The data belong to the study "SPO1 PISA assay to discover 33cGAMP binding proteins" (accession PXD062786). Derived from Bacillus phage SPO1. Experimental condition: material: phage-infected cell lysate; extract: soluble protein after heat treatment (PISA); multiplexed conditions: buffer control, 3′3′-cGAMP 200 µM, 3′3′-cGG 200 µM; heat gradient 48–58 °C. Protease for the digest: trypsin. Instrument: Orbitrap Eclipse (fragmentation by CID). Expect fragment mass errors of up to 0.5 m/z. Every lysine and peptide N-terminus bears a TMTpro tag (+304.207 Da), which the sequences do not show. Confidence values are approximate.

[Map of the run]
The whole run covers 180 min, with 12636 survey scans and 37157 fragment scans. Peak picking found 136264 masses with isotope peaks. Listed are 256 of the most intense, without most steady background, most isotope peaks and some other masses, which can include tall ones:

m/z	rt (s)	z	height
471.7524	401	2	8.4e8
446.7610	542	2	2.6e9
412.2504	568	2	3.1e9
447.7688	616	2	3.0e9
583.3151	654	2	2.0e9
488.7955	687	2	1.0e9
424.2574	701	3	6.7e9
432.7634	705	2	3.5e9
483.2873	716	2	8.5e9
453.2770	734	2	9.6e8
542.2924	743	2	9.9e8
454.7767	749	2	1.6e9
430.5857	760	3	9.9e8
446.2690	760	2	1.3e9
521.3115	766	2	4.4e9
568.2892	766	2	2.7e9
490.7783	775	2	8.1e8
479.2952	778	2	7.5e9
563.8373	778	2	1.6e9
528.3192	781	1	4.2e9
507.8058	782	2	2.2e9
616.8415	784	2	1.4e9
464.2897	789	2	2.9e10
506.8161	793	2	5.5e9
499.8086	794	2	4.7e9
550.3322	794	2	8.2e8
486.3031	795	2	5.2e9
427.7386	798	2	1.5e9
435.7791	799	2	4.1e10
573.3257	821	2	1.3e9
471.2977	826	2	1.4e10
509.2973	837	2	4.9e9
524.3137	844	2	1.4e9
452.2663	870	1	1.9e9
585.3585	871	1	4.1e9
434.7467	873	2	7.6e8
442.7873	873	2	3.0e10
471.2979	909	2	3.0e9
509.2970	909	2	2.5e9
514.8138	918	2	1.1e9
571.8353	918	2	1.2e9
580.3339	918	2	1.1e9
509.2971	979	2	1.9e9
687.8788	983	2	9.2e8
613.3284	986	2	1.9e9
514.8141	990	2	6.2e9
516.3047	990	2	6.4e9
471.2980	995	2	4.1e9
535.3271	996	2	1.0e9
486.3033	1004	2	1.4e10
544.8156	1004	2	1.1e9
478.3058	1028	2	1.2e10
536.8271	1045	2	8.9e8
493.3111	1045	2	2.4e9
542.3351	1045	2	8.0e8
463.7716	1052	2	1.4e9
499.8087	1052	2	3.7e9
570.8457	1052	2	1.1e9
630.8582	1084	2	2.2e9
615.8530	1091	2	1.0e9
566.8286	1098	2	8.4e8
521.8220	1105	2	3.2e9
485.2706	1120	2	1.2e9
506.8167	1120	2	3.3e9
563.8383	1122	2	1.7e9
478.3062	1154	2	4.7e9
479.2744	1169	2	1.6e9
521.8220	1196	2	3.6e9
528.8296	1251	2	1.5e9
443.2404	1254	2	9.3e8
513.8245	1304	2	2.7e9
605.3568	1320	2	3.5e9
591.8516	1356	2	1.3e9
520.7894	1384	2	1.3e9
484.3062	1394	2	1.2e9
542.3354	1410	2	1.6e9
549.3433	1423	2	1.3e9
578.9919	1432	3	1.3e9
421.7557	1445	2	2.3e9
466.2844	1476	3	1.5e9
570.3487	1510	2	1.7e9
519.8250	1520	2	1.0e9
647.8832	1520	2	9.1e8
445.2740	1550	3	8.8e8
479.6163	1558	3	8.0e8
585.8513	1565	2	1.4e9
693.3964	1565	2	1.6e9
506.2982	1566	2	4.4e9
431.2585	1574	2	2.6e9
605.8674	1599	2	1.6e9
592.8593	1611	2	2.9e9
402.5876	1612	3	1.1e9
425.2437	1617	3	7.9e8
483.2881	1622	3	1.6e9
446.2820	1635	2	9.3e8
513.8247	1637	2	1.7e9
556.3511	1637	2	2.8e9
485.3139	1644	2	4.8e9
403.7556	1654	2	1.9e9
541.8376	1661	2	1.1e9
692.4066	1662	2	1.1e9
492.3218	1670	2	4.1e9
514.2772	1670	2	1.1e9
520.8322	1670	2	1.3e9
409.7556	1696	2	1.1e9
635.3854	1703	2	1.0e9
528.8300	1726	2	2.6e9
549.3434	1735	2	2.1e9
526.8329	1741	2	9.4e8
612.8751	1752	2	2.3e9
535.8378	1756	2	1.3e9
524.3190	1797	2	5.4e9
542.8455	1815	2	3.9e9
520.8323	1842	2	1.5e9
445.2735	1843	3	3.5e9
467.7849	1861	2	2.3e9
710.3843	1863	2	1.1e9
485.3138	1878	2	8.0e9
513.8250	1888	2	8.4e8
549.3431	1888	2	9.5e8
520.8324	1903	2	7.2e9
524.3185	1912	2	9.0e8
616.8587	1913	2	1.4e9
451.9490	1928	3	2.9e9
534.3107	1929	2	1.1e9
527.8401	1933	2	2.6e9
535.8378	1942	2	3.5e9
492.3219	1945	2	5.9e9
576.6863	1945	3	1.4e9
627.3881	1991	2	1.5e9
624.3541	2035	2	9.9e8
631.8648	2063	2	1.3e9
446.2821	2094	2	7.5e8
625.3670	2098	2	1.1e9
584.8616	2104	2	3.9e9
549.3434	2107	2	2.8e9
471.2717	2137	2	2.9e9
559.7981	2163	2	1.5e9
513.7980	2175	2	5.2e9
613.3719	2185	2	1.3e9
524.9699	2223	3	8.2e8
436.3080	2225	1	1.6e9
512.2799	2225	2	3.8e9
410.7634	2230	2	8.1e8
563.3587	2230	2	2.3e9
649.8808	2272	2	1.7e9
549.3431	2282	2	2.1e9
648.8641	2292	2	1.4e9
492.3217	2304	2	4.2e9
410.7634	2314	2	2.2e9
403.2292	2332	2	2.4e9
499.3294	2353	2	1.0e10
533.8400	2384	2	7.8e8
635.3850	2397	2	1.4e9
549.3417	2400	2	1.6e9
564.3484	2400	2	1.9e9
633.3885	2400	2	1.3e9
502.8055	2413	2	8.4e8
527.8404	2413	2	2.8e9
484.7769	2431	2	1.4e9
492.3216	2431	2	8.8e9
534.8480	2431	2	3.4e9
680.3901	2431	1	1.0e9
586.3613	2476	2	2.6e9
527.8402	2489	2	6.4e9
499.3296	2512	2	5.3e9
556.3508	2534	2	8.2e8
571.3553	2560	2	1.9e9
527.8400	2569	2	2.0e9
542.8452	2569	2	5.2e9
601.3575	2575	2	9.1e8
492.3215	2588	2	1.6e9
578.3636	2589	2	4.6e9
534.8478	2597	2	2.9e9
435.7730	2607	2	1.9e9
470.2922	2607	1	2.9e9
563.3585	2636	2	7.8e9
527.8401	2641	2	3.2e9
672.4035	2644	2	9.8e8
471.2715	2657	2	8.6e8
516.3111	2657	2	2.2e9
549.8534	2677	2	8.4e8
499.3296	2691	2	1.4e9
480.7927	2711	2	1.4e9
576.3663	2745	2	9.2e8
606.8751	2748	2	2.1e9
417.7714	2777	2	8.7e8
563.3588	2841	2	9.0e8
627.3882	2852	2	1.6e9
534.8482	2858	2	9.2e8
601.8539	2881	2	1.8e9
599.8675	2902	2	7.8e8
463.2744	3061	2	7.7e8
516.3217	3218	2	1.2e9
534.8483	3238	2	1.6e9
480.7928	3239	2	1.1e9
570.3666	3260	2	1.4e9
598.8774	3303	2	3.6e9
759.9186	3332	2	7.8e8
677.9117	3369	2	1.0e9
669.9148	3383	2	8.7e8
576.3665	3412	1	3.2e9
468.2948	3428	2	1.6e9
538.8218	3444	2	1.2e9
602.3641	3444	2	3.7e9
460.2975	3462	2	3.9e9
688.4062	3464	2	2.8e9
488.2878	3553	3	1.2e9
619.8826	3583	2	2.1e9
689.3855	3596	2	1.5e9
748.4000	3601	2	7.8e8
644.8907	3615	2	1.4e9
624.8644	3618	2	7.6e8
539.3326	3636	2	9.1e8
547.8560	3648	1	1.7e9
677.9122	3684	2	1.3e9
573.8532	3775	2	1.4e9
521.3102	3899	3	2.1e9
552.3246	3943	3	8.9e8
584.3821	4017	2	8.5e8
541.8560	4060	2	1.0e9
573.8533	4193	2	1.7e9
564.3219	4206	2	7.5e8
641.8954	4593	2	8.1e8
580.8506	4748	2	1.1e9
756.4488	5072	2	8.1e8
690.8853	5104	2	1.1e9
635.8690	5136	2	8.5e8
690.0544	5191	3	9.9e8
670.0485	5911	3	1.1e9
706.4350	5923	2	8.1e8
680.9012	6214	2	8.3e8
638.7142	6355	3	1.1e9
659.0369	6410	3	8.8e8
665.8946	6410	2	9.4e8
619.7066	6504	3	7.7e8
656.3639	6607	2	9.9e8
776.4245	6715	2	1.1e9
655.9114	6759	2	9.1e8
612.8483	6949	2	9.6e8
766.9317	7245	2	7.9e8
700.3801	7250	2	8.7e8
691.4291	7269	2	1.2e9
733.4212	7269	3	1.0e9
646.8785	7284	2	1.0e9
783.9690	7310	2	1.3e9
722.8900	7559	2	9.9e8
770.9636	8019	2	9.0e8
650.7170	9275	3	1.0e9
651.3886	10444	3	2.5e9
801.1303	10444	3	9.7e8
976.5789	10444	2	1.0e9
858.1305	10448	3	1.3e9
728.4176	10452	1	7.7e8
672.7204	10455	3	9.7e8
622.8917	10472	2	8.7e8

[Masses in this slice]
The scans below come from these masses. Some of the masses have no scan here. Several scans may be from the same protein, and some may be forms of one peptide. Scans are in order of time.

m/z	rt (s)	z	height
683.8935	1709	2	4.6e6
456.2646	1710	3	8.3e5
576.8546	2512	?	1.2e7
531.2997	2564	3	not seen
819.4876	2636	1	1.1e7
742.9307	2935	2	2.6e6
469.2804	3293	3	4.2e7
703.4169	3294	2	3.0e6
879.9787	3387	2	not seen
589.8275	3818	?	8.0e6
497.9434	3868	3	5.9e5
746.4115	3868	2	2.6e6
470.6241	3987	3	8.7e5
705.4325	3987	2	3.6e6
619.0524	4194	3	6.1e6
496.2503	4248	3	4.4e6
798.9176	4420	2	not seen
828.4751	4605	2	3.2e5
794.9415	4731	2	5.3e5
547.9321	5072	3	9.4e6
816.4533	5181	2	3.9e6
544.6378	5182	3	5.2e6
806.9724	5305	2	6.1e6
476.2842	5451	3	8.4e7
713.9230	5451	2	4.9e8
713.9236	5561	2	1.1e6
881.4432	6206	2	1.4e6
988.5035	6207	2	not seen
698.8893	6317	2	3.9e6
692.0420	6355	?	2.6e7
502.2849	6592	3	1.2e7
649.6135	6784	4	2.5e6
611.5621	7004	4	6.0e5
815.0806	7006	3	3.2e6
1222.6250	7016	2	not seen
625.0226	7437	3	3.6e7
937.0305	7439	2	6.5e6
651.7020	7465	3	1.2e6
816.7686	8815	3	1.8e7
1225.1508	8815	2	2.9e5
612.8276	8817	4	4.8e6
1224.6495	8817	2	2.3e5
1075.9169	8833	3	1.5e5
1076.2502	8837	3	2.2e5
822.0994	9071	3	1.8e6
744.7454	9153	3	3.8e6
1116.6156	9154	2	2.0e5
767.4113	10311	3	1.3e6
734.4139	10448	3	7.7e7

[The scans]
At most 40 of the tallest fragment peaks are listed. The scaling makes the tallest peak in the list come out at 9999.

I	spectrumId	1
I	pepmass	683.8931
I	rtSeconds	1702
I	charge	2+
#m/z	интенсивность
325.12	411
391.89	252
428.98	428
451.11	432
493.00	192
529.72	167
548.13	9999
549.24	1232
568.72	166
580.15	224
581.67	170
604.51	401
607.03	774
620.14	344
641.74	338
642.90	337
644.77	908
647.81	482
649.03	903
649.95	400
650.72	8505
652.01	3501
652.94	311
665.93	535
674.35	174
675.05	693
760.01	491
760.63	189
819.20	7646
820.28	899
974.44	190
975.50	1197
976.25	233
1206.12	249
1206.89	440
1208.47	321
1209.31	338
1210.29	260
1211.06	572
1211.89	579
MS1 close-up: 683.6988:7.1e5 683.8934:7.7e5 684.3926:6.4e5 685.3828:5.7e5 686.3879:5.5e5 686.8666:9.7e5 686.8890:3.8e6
Top hit: STNPDPK
Reliability: highly likely
Interpreted peaks:
451.11 → y(1) +K
548.13 → y(2) +P
975.50 → y(6)
391.89 → b(1) +S
493.00 → b(2) +T
607.03 → b(3) +N
819.20 → b(5) +PD
549.24 → y(2) isotope
820.28 → b(5) isotope

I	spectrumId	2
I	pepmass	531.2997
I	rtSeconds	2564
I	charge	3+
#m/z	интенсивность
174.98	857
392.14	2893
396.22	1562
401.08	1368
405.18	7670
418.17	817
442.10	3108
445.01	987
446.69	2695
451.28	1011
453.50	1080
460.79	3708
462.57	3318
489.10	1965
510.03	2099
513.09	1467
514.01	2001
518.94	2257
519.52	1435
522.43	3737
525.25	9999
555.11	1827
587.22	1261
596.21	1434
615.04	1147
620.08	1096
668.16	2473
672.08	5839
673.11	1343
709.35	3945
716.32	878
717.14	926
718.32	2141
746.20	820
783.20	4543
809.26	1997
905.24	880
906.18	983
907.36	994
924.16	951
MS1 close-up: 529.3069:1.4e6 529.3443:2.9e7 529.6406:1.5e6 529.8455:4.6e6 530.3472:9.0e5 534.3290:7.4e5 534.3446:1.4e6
Top hit: HLIDHGTLPER
Reliability: almost certain
Interpreted peaks:
174.98 → y(1) +R
401.08 → y(3) +PE
514.01 → y(4) +L
615.04 → y(5) +T
672.08 → y(6) +G
809.26 → y(7) +H
405.18 → y(7)++
924.16 → y(8) +D
462.57 → y(8)++
518.94 → y(9)++ +I
442.10 → b(1) +H
555.11 → b(2) +L
668.16 → b(3) +I
783.20 → b(4) +D
392.14 → b(4)++
460.79 → b(5)++ +H
489.10 → b(6)++ +G
596.21 → b(8)++ +TL
709.35 → b(10)++ +PE
587.22 → b(8)-H2O++
525.25 → prec-H2O+++
673.11 → y(6) isotope

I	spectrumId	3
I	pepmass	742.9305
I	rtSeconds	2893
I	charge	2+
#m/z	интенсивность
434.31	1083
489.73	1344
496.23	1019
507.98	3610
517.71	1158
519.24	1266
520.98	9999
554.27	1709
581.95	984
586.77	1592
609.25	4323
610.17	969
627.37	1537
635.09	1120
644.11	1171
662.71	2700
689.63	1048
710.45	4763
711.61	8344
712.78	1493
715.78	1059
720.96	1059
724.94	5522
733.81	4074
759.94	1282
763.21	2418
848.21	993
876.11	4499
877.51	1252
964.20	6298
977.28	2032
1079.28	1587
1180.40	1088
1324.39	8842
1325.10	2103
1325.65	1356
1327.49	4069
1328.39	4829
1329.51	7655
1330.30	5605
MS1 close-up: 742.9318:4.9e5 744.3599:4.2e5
Top hit: TDNQLTGK
Reliability: almost certain
Interpreted peaks:
507.98 → y(2) +GK
609.25 → y(3) +T
964.20 → y(6) +NQL
1079.28 → y(7) +D
520.98 → b(2) +TD
635.09 → b(3) +N
763.21 → b(4) +Q
876.11 → b(5) +L
977.28 → b(6) +T
848.21 → a(5)
733.81 → prec-H2O++
610.17 → y(3) isotope

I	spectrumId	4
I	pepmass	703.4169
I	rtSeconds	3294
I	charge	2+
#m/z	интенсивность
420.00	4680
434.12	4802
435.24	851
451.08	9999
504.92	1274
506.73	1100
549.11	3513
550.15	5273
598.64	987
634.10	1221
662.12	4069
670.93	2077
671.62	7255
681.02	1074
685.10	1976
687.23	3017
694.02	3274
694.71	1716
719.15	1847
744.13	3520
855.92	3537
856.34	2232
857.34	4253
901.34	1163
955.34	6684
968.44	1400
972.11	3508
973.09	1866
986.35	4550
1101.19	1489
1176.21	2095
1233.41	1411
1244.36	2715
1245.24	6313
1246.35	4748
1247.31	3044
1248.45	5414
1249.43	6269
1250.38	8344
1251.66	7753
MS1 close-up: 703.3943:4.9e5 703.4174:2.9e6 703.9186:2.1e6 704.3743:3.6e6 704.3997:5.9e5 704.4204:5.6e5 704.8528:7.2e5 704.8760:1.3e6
Top hit: DELGHVK
Reliability: almost certain
Interpreted peaks:
451.08 → y(1) +K
550.15 → y(2) +V
687.23 → y(3) +H
744.13 → y(4) +G
857.34 → y(5) +L
986.35 → y(6) +E
420.00 → b(1) +D
549.11 → b(2) +E
662.12 → b(3) +L
719.15 → b(4) +G
856.34 → b(5) +H
955.34 → b(6) +V
968.44 → y(6)-H2O
634.10 → a(3)
694.02 → prec-H2O++

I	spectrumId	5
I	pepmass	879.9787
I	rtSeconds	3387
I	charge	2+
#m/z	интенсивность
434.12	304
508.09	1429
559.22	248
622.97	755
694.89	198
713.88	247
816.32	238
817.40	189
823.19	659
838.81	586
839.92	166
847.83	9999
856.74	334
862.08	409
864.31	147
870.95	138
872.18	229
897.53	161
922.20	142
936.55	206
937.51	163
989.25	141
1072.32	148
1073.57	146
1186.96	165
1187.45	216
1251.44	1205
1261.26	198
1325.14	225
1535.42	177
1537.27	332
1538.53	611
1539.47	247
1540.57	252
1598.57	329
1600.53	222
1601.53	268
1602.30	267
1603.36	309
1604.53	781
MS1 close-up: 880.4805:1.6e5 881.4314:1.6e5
Top hit: EM(ox)QQVTVDGK
Reliability: about even
Interpreted peaks:
508.09 → y(2) +GK
622.97 → y(3) +D
823.19 → y(5) +TV
1251.44 → b(8)

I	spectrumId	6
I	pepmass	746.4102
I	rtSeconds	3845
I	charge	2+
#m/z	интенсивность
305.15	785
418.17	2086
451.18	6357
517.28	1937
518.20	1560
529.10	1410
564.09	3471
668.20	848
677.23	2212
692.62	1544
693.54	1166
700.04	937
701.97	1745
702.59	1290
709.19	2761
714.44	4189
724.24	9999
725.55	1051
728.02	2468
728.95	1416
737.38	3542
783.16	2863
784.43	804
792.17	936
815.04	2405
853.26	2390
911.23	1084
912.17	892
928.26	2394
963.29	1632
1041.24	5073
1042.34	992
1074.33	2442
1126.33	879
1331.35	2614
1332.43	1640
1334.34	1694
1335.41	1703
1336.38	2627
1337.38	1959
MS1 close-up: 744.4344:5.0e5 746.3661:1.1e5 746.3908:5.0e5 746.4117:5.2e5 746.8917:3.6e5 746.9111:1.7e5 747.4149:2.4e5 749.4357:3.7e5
Top hit: IYSDEEK
Reliability: almost certain
Interpreted peaks:
451.18 → y(1) +K
709.19 → y(3) +EE
911.23 → y(5) +SD
1074.33 → y(6) +Y
418.17 → b(1) +I
668.20 → b(3) +YS
783.16 → b(4) +D
1041.24 → b(6) +EE
737.38 → prec-H2O++
1042.34 → b(6) isotope

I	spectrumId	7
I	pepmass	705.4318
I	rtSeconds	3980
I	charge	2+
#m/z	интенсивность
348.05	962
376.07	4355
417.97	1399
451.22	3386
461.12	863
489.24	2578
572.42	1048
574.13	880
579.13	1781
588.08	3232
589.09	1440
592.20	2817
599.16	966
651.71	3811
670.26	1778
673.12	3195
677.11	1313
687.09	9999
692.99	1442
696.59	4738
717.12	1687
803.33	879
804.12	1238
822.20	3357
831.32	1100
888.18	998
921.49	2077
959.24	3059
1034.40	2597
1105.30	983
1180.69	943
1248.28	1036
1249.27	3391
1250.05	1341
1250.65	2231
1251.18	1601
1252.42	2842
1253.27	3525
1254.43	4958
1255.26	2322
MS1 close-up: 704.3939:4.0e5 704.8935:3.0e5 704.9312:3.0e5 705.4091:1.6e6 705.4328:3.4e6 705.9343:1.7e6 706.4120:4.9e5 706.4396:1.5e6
Top hit: ALVENGAK
Reliability: almost certain
Interpreted peaks:
451.22 → y(1) +K
579.13 → y(3) +GA
692.99 → y(4) +N
822.20 → y(5) +E
921.49 → y(6) +V
1034.40 → y(7) +L
376.07 → b(1) +A
489.24 → b(2) +L
588.08 → b(3) +V
717.12 → b(4) +E
831.32 → b(5) +N
888.18 → b(6) +G
959.24 → b(7) +A
348.05 → a(1)
461.12 → a(2)
696.59 → prec-H2O++
589.09 → b(3) isotope

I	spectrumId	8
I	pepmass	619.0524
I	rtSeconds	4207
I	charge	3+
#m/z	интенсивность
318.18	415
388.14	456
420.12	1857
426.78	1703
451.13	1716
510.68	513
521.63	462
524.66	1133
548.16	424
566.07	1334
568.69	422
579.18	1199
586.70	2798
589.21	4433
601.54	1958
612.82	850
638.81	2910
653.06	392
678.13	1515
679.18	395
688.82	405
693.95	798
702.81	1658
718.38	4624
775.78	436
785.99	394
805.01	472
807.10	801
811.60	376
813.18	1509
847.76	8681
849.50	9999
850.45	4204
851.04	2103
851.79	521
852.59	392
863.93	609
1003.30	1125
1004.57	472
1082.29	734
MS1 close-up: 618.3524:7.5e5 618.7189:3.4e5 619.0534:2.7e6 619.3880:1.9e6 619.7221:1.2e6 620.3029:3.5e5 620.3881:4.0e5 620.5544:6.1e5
Top hit: DKPVEVQK
Reliability: almost certain
Interpreted peaks:
451.13 → y(1) +K
579.18 → y(2) +Q
678.13 → y(3) +V
807.10 → y(4) +E
1003.30 → y(6) +PV
718.38 → y(7)++ +K
420.12 → b(1) +D
426.78 → b(2)++ +K
524.66 → b(4)++ +PV
589.21 → b(5)++ +E
638.81 → b(6)++ +V
702.81 → b(7)++ +Q
612.82 → prec-H2O+++
679.18 → y(3) isotope

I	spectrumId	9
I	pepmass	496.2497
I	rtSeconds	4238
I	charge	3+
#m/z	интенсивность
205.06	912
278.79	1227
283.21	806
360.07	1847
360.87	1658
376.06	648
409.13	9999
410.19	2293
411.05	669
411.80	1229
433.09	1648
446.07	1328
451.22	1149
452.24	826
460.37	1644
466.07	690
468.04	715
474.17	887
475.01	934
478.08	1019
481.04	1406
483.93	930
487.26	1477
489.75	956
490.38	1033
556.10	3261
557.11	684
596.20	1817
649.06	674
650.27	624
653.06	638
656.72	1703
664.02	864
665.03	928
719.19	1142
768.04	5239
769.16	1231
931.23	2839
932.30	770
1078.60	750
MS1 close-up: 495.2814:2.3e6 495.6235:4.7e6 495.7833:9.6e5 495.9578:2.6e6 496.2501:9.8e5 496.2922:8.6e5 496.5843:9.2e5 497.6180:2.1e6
Top hit: AGYGDYFPHR
Reliability: almost certain
Interpreted peaks:
409.13 → y(3) +PHR
205.06 → y(3)++
556.10 → y(4) +F
719.19 → y(5) +Y
360.07 → y(5)++
446.07 → y(7)++ +GD
376.06 → b(1) +A
433.09 → b(2) +G
596.20 → b(3) +Y
653.06 → b(4) +G
768.04 → b(5) +D
931.23 → b(6) +Y
466.07 → b(6)++
656.72 → b(9)++ +FPH
278.79 → y(6)+++ or y(4)++
490.38 → prec-H2O+++
410.19 → y(3) isotope
557.11 → y(4) isotope
769.16 → b(5) isotope
932.30 → b(6) isotope

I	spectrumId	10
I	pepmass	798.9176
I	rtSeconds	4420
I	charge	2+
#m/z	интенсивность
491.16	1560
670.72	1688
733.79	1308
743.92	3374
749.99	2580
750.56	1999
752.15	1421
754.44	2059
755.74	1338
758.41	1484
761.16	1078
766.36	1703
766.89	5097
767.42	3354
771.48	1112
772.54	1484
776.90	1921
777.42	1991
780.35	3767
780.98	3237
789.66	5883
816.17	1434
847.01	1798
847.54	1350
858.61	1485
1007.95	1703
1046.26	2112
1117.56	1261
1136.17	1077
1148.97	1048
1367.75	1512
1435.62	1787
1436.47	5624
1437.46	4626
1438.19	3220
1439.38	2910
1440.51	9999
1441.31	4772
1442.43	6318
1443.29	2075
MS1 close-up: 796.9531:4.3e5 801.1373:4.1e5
Top hit: GEVQEAQAAFSR
Reliability: highly likely
Interpreted peaks:
749.99 → y(7)
491.16 → b(2) +GE
847.01 → b(5) +VQE
1046.26 → b(7) +AQ
1117.56 → b(8) +A
789.66 → prec-H2O++

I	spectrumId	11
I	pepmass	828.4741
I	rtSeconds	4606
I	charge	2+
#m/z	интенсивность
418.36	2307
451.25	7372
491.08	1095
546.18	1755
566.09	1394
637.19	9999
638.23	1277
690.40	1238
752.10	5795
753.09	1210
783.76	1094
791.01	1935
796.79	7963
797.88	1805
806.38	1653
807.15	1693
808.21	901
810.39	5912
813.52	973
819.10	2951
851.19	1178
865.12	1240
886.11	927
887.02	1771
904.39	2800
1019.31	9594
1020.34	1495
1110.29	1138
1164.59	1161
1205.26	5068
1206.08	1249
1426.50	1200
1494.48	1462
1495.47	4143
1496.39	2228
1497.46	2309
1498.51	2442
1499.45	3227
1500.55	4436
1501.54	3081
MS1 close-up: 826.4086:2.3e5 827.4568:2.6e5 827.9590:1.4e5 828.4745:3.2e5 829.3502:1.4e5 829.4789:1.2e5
Top hit: LQGSTIN(deam)ADK
Reliability: almost certain
Interpreted peaks:
451.25 → y(1) +K
566.09 → y(2) +D
637.19 → y(3) +A
752.10 → y(4) +N(deam)
865.12 → y(5) +I
1110.29 → y(8) +GST
418.36 → b(1) +L
546.18 → b(2) +Q
690.40 → b(4) +GS
904.39 → b(6) +TI
1019.31 → b(7) +N(deam)
1205.26 → b(9) +AD
819.10 → prec-H2O++
638.23 → y(3) isotope
753.09 → y(4) isotope
1020.34 → b(7) isotope
1206.08 → b(9) isotope

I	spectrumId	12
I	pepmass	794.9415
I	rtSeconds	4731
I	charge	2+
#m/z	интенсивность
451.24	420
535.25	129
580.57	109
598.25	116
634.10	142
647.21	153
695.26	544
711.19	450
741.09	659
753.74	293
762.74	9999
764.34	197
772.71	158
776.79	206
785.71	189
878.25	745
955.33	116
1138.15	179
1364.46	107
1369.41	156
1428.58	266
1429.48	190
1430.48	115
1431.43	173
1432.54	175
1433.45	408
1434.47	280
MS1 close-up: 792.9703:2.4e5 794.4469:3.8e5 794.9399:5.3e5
Top hit: TEVEDM(ox)LK
Reliability: highly likely
Interpreted peaks:
451.24 → y(1) +K
711.19 → y(3) +M(ox)L
878.25 → b(5)

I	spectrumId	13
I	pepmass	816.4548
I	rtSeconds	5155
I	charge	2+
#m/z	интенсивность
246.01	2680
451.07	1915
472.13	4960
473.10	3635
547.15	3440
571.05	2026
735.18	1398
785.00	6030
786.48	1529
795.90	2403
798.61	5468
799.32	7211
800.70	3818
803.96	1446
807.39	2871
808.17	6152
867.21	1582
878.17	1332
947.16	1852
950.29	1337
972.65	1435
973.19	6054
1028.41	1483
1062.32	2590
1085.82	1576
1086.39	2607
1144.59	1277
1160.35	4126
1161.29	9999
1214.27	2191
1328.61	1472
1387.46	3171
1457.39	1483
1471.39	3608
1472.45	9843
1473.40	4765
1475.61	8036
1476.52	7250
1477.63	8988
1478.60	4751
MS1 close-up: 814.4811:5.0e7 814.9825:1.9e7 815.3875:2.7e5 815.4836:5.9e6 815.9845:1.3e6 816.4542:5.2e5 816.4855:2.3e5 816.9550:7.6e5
Top hit: NQLSSINVPEAR
Reliability: almost certain
Interpreted peaks:
246.01 → y(2) +AR
472.13 → y(4) +PE
571.05 → y(5) +V
547.15 → b(2) +NQ
807.39 → prec-H2O++

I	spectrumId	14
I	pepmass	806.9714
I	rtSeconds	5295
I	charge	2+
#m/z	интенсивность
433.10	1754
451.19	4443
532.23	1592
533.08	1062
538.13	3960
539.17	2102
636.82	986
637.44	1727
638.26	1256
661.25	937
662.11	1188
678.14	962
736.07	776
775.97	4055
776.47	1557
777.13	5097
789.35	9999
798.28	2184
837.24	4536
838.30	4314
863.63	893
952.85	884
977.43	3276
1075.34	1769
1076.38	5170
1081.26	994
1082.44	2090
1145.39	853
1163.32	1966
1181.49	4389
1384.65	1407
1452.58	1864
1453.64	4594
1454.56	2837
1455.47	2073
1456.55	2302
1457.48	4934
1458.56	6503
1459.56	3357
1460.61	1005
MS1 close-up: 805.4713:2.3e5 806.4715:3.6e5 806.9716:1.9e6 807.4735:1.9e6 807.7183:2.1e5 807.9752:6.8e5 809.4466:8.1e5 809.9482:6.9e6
Top hit: QVEDSLVSK
Reliability: almost certain
Interpreted peaks:
451.19 → y(1) +K
538.13 → y(2) +S
637.44 → y(3) +V
837.24 → y(5) +SL
1081.26 → y(7) +ED
433.10 → b(1) +Q
532.23 → b(2) +V
661.25 → b(3) +E
776.47 → b(4) +D
1075.34 → b(7) +SLV
1145.39 → b(8)-NH3

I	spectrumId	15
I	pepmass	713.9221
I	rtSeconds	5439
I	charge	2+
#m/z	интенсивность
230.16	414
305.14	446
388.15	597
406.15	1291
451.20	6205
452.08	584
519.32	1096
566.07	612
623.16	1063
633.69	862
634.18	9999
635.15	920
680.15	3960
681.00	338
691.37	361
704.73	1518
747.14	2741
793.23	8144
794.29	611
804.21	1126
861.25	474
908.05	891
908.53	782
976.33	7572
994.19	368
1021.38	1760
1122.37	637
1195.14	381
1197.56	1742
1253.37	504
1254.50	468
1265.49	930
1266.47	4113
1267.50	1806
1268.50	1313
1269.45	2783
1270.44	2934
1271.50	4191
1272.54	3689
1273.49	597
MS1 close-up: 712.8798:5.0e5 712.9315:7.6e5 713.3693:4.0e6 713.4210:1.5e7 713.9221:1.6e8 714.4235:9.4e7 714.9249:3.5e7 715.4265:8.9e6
Top hit: TLDIGGDK
Reliability: almost certain
Interpreted peaks:
451.20 → y(1) +K
566.07 → y(2) +D
623.16 → y(3) +G
680.15 → y(4) +G
793.23 → y(5) +I
908.05 → y(6) +D
1021.38 → y(7) +L
406.15 → b(1) +T
519.32 → b(2) +L
634.18 → b(3) +D
747.14 → b(4) +I
804.21 → b(5) +G
861.25 → b(6) +G
976.33 → b(7) +D
388.15 → y(5)-H2O++
704.73 → prec-H2O++
452.08 → y(1) isotope
635.15 → b(3) isotope
681.00 → y(4) isotope
794.29 → y(5) isotope

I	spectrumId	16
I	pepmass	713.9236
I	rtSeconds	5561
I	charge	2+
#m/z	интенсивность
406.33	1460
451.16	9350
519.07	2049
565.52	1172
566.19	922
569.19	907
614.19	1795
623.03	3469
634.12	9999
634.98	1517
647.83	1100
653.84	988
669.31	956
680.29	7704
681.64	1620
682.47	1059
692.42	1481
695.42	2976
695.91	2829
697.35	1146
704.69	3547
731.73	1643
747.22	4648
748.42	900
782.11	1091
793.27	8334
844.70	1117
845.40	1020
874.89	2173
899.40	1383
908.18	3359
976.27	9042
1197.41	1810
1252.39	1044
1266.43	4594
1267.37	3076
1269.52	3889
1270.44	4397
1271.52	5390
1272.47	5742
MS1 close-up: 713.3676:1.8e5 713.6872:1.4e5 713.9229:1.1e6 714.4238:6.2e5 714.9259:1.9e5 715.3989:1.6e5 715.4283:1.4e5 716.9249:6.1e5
The same precursor as scan 15, but 2 min later. The peaks in common include scan 15's b(4), b(7), y(1), y(2), y(3), y(4), y(5) and y(6).
Top hit: TLDIGGDK
Reliability: almost certain
Interpreted peaks:
451.16 → y(1) +K
566.19 → y(2) +D
623.03 → y(3) +G
680.29 → y(4) +G
793.27 → y(5) +I
908.18 → y(6) +D
519.07 → b(2) +TL
634.12 → b(3) +D
747.22 → b(4) +I
976.27 → b(7) +GGD
704.69 → prec-H2O++
634.98 → b(3) isotope
748.42 → b(4) isotope

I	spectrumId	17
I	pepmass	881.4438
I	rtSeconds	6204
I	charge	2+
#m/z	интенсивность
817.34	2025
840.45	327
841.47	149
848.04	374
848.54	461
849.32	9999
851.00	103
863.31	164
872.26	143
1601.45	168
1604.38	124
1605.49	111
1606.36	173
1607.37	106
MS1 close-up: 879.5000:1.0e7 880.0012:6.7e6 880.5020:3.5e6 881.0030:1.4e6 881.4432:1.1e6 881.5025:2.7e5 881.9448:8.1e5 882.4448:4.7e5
Top hit: M(ox)FLENGSIM(ox)EVR
Reliability: about even
Interpreted peaks: nothing assigned

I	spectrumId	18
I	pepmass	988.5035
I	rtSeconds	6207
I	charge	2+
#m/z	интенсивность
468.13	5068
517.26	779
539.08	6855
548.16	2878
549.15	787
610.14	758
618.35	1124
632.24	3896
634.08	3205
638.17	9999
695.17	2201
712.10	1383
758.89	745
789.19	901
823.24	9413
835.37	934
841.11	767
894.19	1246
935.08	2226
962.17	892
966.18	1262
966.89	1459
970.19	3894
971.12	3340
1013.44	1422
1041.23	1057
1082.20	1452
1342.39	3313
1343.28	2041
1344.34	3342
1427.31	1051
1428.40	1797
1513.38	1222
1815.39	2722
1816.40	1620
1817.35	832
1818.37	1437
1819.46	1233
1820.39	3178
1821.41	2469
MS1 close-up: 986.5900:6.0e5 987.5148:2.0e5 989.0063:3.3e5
Top hit: GTGNPYFSTDTTAALR
Reliability: more likely than not
Interpreted peaks:
632.24 → y(6)
935.08 → y(9) +STD
468.13 → y(9)++
1082.20 → y(10) +F
1342.39 → y(12) +PY
1513.38 → y(14) +GN
634.08 → b(4)
894.19 → b(6) +PY
1041.23 → b(7) +F
1344.34 → b(10) +STD
1427.31 → b(11)-H2O
1428.40 → b(11)-NH3
1013.44 → a(7)
1343.28 → y(12) isotope

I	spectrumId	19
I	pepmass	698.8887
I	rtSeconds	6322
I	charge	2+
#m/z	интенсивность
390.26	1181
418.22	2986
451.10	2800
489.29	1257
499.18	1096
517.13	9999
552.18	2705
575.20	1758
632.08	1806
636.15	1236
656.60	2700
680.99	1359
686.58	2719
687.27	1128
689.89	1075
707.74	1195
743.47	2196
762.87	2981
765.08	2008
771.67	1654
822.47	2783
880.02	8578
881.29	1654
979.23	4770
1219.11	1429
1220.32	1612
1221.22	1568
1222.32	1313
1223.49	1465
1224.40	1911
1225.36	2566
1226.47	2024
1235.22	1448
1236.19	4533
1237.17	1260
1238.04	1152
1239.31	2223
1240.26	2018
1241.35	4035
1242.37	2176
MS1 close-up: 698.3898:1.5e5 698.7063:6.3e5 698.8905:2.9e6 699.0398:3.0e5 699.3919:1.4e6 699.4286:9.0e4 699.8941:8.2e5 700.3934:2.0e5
Top hit: IAFEDQITR
Reliability: almost certain
Interpreted peaks:
517.13 → y(4)
632.08 → y(5) +D
979.23 → y(8) +AFE
418.22 → b(1) +I
489.29 → b(2) +A
636.15 → b(3) +F
765.08 → b(4) +E
880.02 → b(5) +D
499.18 → y(4)-H2O
390.26 → a(1)
689.89 → prec-H2O++

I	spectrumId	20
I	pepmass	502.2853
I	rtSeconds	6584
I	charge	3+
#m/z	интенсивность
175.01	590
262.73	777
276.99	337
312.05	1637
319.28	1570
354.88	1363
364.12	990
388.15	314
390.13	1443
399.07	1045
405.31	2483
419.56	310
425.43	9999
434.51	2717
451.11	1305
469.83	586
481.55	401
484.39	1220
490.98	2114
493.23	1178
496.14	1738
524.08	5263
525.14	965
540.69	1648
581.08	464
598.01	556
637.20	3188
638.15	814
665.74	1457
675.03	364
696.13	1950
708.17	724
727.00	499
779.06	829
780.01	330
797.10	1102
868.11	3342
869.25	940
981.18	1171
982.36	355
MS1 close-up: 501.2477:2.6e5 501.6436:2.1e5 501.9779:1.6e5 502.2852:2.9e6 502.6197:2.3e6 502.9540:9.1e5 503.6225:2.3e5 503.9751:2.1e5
Top hit: EFDTALVLHR
Reliability: almost certain
Interpreted peaks:
175.01 → y(1) +R
312.05 → y(2) +H
524.08 → y(4) +VL
262.73 → y(4)++
637.20 → y(5) +L
319.28 → y(5)++
708.17 → y(6) +A
354.88 → y(6)++
405.31 → y(7)++ +T
581.08 → b(2) +EF
696.13 → b(3) +D
797.10 → b(4) +T
399.07 → b(4)++
868.11 → b(5) +A
434.51 → b(5)++
981.18 → b(6) +L
490.98 → b(6)++
540.69 → b(7)++ +V
665.74 → b(9)++ +LH
779.06 → b(4)-H2O
425.43 → b(5)-H2O++ or y(3)
496.14 → prec-H2O+++
525.14 → y(4) isotope
638.15 → y(5) isotope
780.01 → b(4)-H2O isotope
869.25 → b(5) isotope
982.36 → b(6) isotope

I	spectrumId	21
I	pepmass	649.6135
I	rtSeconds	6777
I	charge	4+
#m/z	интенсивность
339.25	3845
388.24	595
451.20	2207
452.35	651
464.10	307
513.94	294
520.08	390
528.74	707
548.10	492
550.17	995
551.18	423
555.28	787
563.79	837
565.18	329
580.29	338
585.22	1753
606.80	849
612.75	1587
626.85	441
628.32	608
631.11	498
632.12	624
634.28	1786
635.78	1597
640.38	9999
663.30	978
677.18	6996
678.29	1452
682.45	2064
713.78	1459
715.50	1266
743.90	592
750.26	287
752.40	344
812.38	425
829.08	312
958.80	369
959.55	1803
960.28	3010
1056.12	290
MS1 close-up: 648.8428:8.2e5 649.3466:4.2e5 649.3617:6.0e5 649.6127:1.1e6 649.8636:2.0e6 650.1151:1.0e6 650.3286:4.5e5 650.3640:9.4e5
Top hit: TTSDFAEITTDKPEK
Reliability: almost certain
Interpreted peaks:
451.20 → y(1) +K
580.29 → y(2) +E
677.18 → y(3) +P
339.25 → y(3)++
612.75 → y(5)++ +DK
663.30 → y(6)++ +T
713.78 → y(7)++ +T
528.74 → b(7)++
585.22 → b(8)++ +I
635.78 → b(9)++ +T
743.90 → b(11)++ +TD
960.28 → b(12)++ +K
626.85 → b(9)-H2O++
452.35 → y(1) isotope
678.29 → y(3) isotope

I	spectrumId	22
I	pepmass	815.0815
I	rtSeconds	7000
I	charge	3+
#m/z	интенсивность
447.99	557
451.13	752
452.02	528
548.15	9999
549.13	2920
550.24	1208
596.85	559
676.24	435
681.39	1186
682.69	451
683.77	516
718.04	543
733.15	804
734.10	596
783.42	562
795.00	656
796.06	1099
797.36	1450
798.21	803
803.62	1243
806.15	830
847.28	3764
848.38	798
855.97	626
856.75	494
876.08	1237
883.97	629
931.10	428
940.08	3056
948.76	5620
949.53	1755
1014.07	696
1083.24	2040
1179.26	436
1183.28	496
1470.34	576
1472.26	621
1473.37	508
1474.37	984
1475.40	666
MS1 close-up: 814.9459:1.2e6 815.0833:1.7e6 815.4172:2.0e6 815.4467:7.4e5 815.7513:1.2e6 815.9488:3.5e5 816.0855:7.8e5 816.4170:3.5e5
Top hit: DDM(ox)AFLSYTSGTTGQPK
Reliability: highly likely
Interpreted peaks:
451.13 → y(1) +K
548.15 → y(2) +P
676.24 → y(3) +Q
733.15 → y(4) +G
682.69 → b(9)++
855.97 → b(13)++
948.76 → b(15)++ +GQ
796.06 → b(12)-H2O++
847.28 → b(13)-H2O++ or b(13)-NH3++
549.13 → y(2) isotope

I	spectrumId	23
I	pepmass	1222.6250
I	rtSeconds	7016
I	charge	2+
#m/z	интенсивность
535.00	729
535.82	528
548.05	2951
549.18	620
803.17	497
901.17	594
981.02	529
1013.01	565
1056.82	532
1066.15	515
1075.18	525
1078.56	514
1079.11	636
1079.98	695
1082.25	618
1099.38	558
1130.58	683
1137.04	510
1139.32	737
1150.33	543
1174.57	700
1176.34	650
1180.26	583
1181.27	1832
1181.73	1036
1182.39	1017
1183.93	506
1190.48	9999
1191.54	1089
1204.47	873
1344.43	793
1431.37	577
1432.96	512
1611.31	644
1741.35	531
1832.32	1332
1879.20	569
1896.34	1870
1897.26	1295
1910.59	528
Top hit: DDM(ox)AFLSYTSGTTGQPK as its M+1 isotope
Reliability: less likely
Interpreted peaks:
548.05 → y(2) +PK
1180.26 → y(9)
535.00 → b(2) +DD
1082.25 → b(7)-H2O
549.18 → y(2) isotope

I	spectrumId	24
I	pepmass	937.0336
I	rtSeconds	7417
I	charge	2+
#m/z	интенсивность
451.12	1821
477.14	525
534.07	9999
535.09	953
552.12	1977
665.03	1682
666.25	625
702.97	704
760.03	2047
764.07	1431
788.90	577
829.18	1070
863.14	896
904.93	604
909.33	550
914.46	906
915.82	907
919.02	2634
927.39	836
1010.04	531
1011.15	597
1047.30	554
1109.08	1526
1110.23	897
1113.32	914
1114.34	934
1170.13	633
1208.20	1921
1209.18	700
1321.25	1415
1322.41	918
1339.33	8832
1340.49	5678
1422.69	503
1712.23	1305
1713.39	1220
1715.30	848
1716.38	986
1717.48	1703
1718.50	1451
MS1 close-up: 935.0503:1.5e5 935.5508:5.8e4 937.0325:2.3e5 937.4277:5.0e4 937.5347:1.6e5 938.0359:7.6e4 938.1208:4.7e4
Top hit: GGDPESYVVLTK
Reliability: almost certain
Interpreted peaks:
451.12 → y(1) +K
552.12 → y(2) +T
665.03 → y(3) +L
764.07 → y(4) +V
863.14 → y(5) +V
1113.32 → y(7) +SY
1339.33 → y(9) +PE
534.07 → b(3) +GGD
760.03 → b(5) +PE
1010.04 → b(7) +SY
1109.08 → b(8) +V
1208.20 → b(9) +V
1321.25 → b(10) +L
829.18 → b(6)-H2O
535.09 → b(3) isotope
1110.23 → b(8) isotope
1209.18 → b(9) isotope
1322.41 → b(10) isotope
1340.49 → y(9) isotope

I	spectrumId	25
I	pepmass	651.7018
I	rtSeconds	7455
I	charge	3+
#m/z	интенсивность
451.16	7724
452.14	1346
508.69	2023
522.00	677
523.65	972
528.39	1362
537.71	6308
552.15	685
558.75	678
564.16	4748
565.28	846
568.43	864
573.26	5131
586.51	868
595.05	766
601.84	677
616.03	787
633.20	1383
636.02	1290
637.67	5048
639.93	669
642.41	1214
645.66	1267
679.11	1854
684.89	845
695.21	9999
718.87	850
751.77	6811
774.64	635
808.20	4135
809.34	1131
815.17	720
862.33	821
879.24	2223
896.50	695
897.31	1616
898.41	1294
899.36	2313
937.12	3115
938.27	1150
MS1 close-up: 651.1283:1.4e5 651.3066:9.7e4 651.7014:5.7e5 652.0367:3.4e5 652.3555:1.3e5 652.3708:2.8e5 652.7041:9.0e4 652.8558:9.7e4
Top hit: FSVGIEHAEDLK
Reliability: almost certain
Interpreted peaks:
451.16 → y(1) +K
564.16 → y(2) +L
679.11 → y(3) +D
879.24 → y(5) +AE
508.69 → y(6)++ +H
937.12 → b(6)
537.71 → b(7)++ +H
637.67 → b(9)++ +AE
862.33 → y(5)-NH3
573.26 → y(7)++ or b(8)++
695.21 → b(4) or b(10)++
751.77 → b(11)++ or y(11)++
808.20 → y(4) or b(5)
645.66 → prec-H2O+++
565.28 → y(2) isotope
938.27 → b(6) isotope

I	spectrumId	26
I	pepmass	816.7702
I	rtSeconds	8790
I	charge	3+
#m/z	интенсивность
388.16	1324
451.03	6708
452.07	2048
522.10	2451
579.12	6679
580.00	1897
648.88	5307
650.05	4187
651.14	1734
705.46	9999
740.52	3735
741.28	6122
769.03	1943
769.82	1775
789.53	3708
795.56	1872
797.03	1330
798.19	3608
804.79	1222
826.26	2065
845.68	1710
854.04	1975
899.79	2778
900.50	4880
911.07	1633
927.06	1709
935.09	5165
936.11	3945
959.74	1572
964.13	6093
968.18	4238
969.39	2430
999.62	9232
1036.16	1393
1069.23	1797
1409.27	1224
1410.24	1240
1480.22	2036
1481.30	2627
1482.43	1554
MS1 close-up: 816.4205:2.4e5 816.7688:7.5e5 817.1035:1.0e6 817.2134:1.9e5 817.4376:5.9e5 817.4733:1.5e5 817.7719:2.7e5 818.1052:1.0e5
Top hit: AETVAYEDLLAGGGM(ox)AGAK
Reliability: almost certain
Interpreted peaks:
451.03 → y(1) +K
522.10 → y(2) +A
579.12 → y(3) +G
797.03 → y(5) +M(ox)A
854.04 → y(6) +G
911.07 → y(7) +G
968.18 → y(8) +G
648.88 → b(9)++
1409.27 → b(10) +L
705.46 → b(10)++
741.28 → b(11)++ +A
769.03 → b(12)++ +G
798.19 → b(13)++ +G
826.26 → b(14)++ +G
899.79 → b(15)++ +M(ox)
935.09 → b(16)++ +A
964.13 → b(17)++ +G
999.62 → b(18)++ +A
452.07 → y(1) isotope
580.00 → y(3) isotope
1410.24 → b(10) isotope

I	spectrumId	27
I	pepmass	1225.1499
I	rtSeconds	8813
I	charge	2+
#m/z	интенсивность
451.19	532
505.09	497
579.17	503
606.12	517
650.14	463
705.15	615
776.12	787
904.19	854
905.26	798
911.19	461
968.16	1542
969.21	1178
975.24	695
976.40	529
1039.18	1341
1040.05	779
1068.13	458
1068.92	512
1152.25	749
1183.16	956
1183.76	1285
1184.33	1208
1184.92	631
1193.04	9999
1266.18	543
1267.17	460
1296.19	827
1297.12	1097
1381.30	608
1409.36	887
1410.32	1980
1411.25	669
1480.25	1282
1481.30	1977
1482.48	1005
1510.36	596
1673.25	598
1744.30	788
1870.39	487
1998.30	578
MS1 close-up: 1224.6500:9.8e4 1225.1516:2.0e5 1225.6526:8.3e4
Top hit: AETVAYEDLLAGGGM(ox)AGAK as its M+1 isotope
Reliability: almost certain
Interpreted peaks:
451.19 → y(1) +K
579.17 → y(3) +GA
650.14 → y(4) +A
968.16 → y(8)
1039.18 → y(9) +A
1152.25 → y(10) +L
606.12 → b(3) +AET
705.15 → b(4) +V
776.12 → b(5) +A
1068.13 → b(7) +YE
1183.16 → b(8) +D
1296.19 → b(9) +L
1409.36 → b(10) +L
1381.30 → a(10)
969.21 → y(8) isotope
1040.05 → y(9) isotope

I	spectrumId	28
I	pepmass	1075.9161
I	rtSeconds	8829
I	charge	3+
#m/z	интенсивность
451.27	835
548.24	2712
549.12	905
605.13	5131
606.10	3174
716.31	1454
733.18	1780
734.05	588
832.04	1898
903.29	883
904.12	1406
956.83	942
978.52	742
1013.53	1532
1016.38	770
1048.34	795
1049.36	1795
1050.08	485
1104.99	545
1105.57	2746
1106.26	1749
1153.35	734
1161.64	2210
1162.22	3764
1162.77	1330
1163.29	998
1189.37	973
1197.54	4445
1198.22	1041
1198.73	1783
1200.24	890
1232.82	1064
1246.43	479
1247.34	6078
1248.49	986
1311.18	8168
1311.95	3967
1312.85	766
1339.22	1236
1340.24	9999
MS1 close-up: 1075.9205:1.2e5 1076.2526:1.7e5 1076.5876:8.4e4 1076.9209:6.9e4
Top hit: EHAAGDVQIDNQSDQIALLAVQGPK
Reliability: highly likely
Interpreted peaks:
451.27 → y(1) +K
548.24 → y(2) +P
605.13 → y(3) +G
733.18 → y(4) +Q
903.29 → y(6) +AV
1016.38 → y(7) +L
956.83 → b(15)++
1013.53 → b(16)++ +I
1105.57 → b(18)++ +AL
1162.22 → b(19)++ +L
1197.54 → b(20)++ +A
1247.34 → b(21)++ +V
1311.18 → b(22)++ +Q
716.31 → y(4)-NH3
1048.34 → y(17)-H2O++
549.12 → y(2) isotope
734.05 → y(4) isotope

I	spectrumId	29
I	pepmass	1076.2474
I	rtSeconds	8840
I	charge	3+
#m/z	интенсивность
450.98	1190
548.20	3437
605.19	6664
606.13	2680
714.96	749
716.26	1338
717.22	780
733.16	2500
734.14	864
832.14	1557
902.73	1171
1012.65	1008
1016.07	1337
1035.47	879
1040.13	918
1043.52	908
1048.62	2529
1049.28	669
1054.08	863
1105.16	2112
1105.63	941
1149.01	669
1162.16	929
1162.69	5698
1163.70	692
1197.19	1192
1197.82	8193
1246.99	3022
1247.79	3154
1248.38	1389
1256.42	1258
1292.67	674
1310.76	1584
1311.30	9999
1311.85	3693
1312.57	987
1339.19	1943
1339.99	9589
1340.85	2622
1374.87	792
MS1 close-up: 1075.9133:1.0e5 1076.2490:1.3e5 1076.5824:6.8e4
Top hit: EHAAGDVQIDNQSDQIALLAVQGPK as its M+1 isotope
Reliability: highly likely
Interpreted peaks:
450.98 → y(1) +K
548.20 → y(2) +P
605.19 → y(3) +G
733.16 → y(4) +Q
832.14 → y(5) +V
1292.67 → y(22)++
1105.16 → b(18)++
1197.82 → b(20)++ +LA
1246.99 → b(21)++ +V
1311.30 → b(22)++ +Q
1339.99 → b(23)++ +G
716.26 → y(4)-NH3
1312.57 → a(10)
1048.62 → y(17)-H2O++ or b(17)++
1162.16 → b(19)++ or y(19)-H2O++
606.13 → y(3) isotope
717.22 → y(4)-NH3 isotope
734.14 → y(4) isotope

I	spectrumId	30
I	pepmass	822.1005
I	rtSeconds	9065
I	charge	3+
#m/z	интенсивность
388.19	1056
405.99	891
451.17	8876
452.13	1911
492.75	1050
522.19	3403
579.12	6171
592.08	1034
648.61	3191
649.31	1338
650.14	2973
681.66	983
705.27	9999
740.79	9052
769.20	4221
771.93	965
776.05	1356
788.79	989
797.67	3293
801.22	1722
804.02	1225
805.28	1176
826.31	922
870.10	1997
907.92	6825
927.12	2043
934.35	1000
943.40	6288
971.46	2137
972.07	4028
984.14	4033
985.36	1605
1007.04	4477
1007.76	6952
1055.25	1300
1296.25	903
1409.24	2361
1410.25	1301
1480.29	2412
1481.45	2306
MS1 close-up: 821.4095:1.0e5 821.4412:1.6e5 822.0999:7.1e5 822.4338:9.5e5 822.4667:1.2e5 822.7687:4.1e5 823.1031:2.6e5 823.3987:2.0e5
Relative to scan 26, the neutral mass is about 15.99 Da heavier. Shared peaks include scan 26's b(9)++, b(11)++, b(12)++, b(14)++, y(1), y(2) and y(3). Shifted by that mass, divided by the ion's charge: scan 26's b(15)++ to 907.92, b(16)++ to 943.40, b(17)++ to 972.07, b(18)++ to 1007.76, y(6) to 870.10.
Top hit: AETVAYEDLLAGGGM(diox)AGAK
Reliability: highly likely
Interpreted peaks:
451.17 → y(1) +K
522.19 → y(2) +A
579.12 → y(3) +G
650.14 → y(4) +A
870.10 → y(6) +GM(diox)
927.12 → y(7) +G
984.14 → y(8) +G
492.75 → y(8)++
1055.25 → y(9) +A
776.05 → b(5)
592.08 → b(8)++ +YED
1296.25 → b(9) +L
648.61 → b(9)++
1480.29 → b(11) +LA
740.79 → b(11)++
769.20 → b(12)++ +G
797.67 → b(13)++ +G
826.31 → b(14)++ +G
907.92 → b(15)++ +M(diox)
943.40 → b(16)++ +A
972.07 → b(17)++ +G
1007.76 → b(18)++ +A
788.79 → b(13)-H2O++
934.35 → b(16)-H2O++
705.27 → b(10)++ or b(4)
452.13 → y(1) isotope
1481.45 → b(11) isotope

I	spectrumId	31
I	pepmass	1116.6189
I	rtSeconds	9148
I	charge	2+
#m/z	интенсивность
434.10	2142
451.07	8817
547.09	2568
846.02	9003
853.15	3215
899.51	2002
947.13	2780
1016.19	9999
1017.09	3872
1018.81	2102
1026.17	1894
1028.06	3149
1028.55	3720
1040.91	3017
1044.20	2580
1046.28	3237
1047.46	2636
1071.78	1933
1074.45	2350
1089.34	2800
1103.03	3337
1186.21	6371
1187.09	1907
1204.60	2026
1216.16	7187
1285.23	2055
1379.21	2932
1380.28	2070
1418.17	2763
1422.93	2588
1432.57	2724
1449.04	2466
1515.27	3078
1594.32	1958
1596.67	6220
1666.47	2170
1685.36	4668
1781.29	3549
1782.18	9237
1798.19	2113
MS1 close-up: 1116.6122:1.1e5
Top hit: ELGIETVAVYSEADK
Reliability: highly likely
Interpreted peaks:
451.07 → y(1) +K
853.15 → y(5)
1016.19 → y(6) +Y
1186.21 → y(8) +AV
1285.23 → y(9) +V
899.51 → y(14)++
434.10 → b(1) +E
547.09 → b(2) +L
846.02 → b(5) +GIE
947.13 → b(6) +T
1046.28 → b(7) +V
1666.47 → b(13)
1089.34 → a(8)
1017.09 → y(6) isotope
1047.46 → b(7) isotope
1187.09 → y(8) isotope

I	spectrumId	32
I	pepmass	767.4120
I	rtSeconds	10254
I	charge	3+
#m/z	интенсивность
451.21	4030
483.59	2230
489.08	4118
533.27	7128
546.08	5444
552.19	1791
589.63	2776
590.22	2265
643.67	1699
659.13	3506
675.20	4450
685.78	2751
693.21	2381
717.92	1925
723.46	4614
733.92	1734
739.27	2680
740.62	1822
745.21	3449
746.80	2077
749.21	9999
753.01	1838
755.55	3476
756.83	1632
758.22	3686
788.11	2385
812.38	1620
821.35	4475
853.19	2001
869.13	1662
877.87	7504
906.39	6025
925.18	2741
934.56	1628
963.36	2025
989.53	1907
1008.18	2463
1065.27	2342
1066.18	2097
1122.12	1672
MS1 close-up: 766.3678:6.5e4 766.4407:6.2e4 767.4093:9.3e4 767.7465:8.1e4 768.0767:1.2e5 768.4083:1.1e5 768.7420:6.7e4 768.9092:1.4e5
Top hit: AQAYDLVLNGYELGGGSIR
Reliability: almost certain
Interpreted peaks:
489.08 → y(5)
546.08 → y(6) +G
659.13 → y(7) +L
788.11 → y(8) +E
1008.18 → y(10) +GY
1122.12 → y(11) +N
853.19 → b(5)
1065.27 → b(7) +LV
675.20 → b(10)++ +LNG
756.83 → b(11)++ +Y
821.35 → b(12)++ +E
877.87 → b(13)++ +L
906.39 → b(14)++ +G
812.38 → b(12)-H2O++
963.36 → b(16)++ or y(18)++

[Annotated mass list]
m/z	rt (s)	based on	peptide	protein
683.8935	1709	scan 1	STNPDPK	-
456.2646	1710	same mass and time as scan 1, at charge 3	STNPDPK	-
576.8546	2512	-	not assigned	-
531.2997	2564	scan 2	HLIDHGTLPER	-
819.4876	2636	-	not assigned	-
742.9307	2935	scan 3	TDNQLTGK	-
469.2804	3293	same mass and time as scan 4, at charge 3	DELGHVK	-
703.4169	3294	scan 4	DELGHVK	-
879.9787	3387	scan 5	EM(ox)QQVTVDGK (uncertain)	-
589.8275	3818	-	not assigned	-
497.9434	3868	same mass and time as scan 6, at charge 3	IYSDEEK	-
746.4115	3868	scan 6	IYSDEEK	-
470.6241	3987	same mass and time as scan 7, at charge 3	ALVENGAK	-
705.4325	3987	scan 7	ALVENGAK	-
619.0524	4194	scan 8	DKPVEVQK	-
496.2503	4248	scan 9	AGYGDYFPHR	-
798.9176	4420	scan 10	GEVQEAQAAFSR	-
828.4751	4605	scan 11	LQGSTIN(deam)ADK	-
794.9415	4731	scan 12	TEVEDM(ox)LK	-
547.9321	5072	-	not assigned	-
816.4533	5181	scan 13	NQLSSINVPEAR	-
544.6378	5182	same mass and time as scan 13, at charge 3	NQLSSINVPEAR	-
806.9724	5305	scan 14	QVEDSLVSK	-
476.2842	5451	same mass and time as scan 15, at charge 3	TLDIGGDK	-
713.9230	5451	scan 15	TLDIGGDK	-
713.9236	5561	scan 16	TLDIGGDK	-
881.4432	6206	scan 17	M(ox)FLENGSIM(ox)EVR (uncertain)	-
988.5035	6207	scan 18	GTGNPYFSTDTTAALR (uncertain)	-
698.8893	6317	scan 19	IAFEDQITR	-
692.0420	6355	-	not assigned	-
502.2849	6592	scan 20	EFDTALVLHR	-
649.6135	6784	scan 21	TTSDFAEITTDKPEK	-
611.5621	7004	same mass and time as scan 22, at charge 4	DDM(ox)AFLSYTSGTTGQPK	-
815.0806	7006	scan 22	DDM(ox)AFLSYTSGTTGQPK	-
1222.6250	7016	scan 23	DDM(ox)AFLSYTSGTTGQPK as its M+1 isotope (only a guess)	-
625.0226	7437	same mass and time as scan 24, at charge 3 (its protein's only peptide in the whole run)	GGDPESYVVLTK	Gp0.8 (B6V2X9) (rests on one peptide)
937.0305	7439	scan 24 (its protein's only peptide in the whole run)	GGDPESYVVLTK	Gp0.8 (B6V2X9) (rests on one peptide)
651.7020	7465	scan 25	FSVGIEHAEDLK	-
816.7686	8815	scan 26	AETVAYEDLLAGGGM(ox)AGAK	-
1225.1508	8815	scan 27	AETVAYEDLLAGGGM(ox)AGAK as its M+1 isotope	-
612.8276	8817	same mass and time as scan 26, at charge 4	AETVAYEDLLAGGGM(ox)AGAK	-
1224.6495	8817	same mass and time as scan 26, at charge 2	AETVAYEDLLAGGGM(ox)AGAK	-
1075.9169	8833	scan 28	EHAAGDVQIDNQSDQIALLAVQGPK	-
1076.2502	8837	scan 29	EHAAGDVQIDNQSDQIALLAVQGPK as its M+1 isotope	-
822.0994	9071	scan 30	AETVAYEDLLAGGGM(diox)AGAK	-
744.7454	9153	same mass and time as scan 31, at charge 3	ELGIETVAVYSEADK	-
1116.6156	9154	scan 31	ELGIETVAVYSEADK	-
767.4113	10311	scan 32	AQAYDLVLNGYELGGGSIR	-
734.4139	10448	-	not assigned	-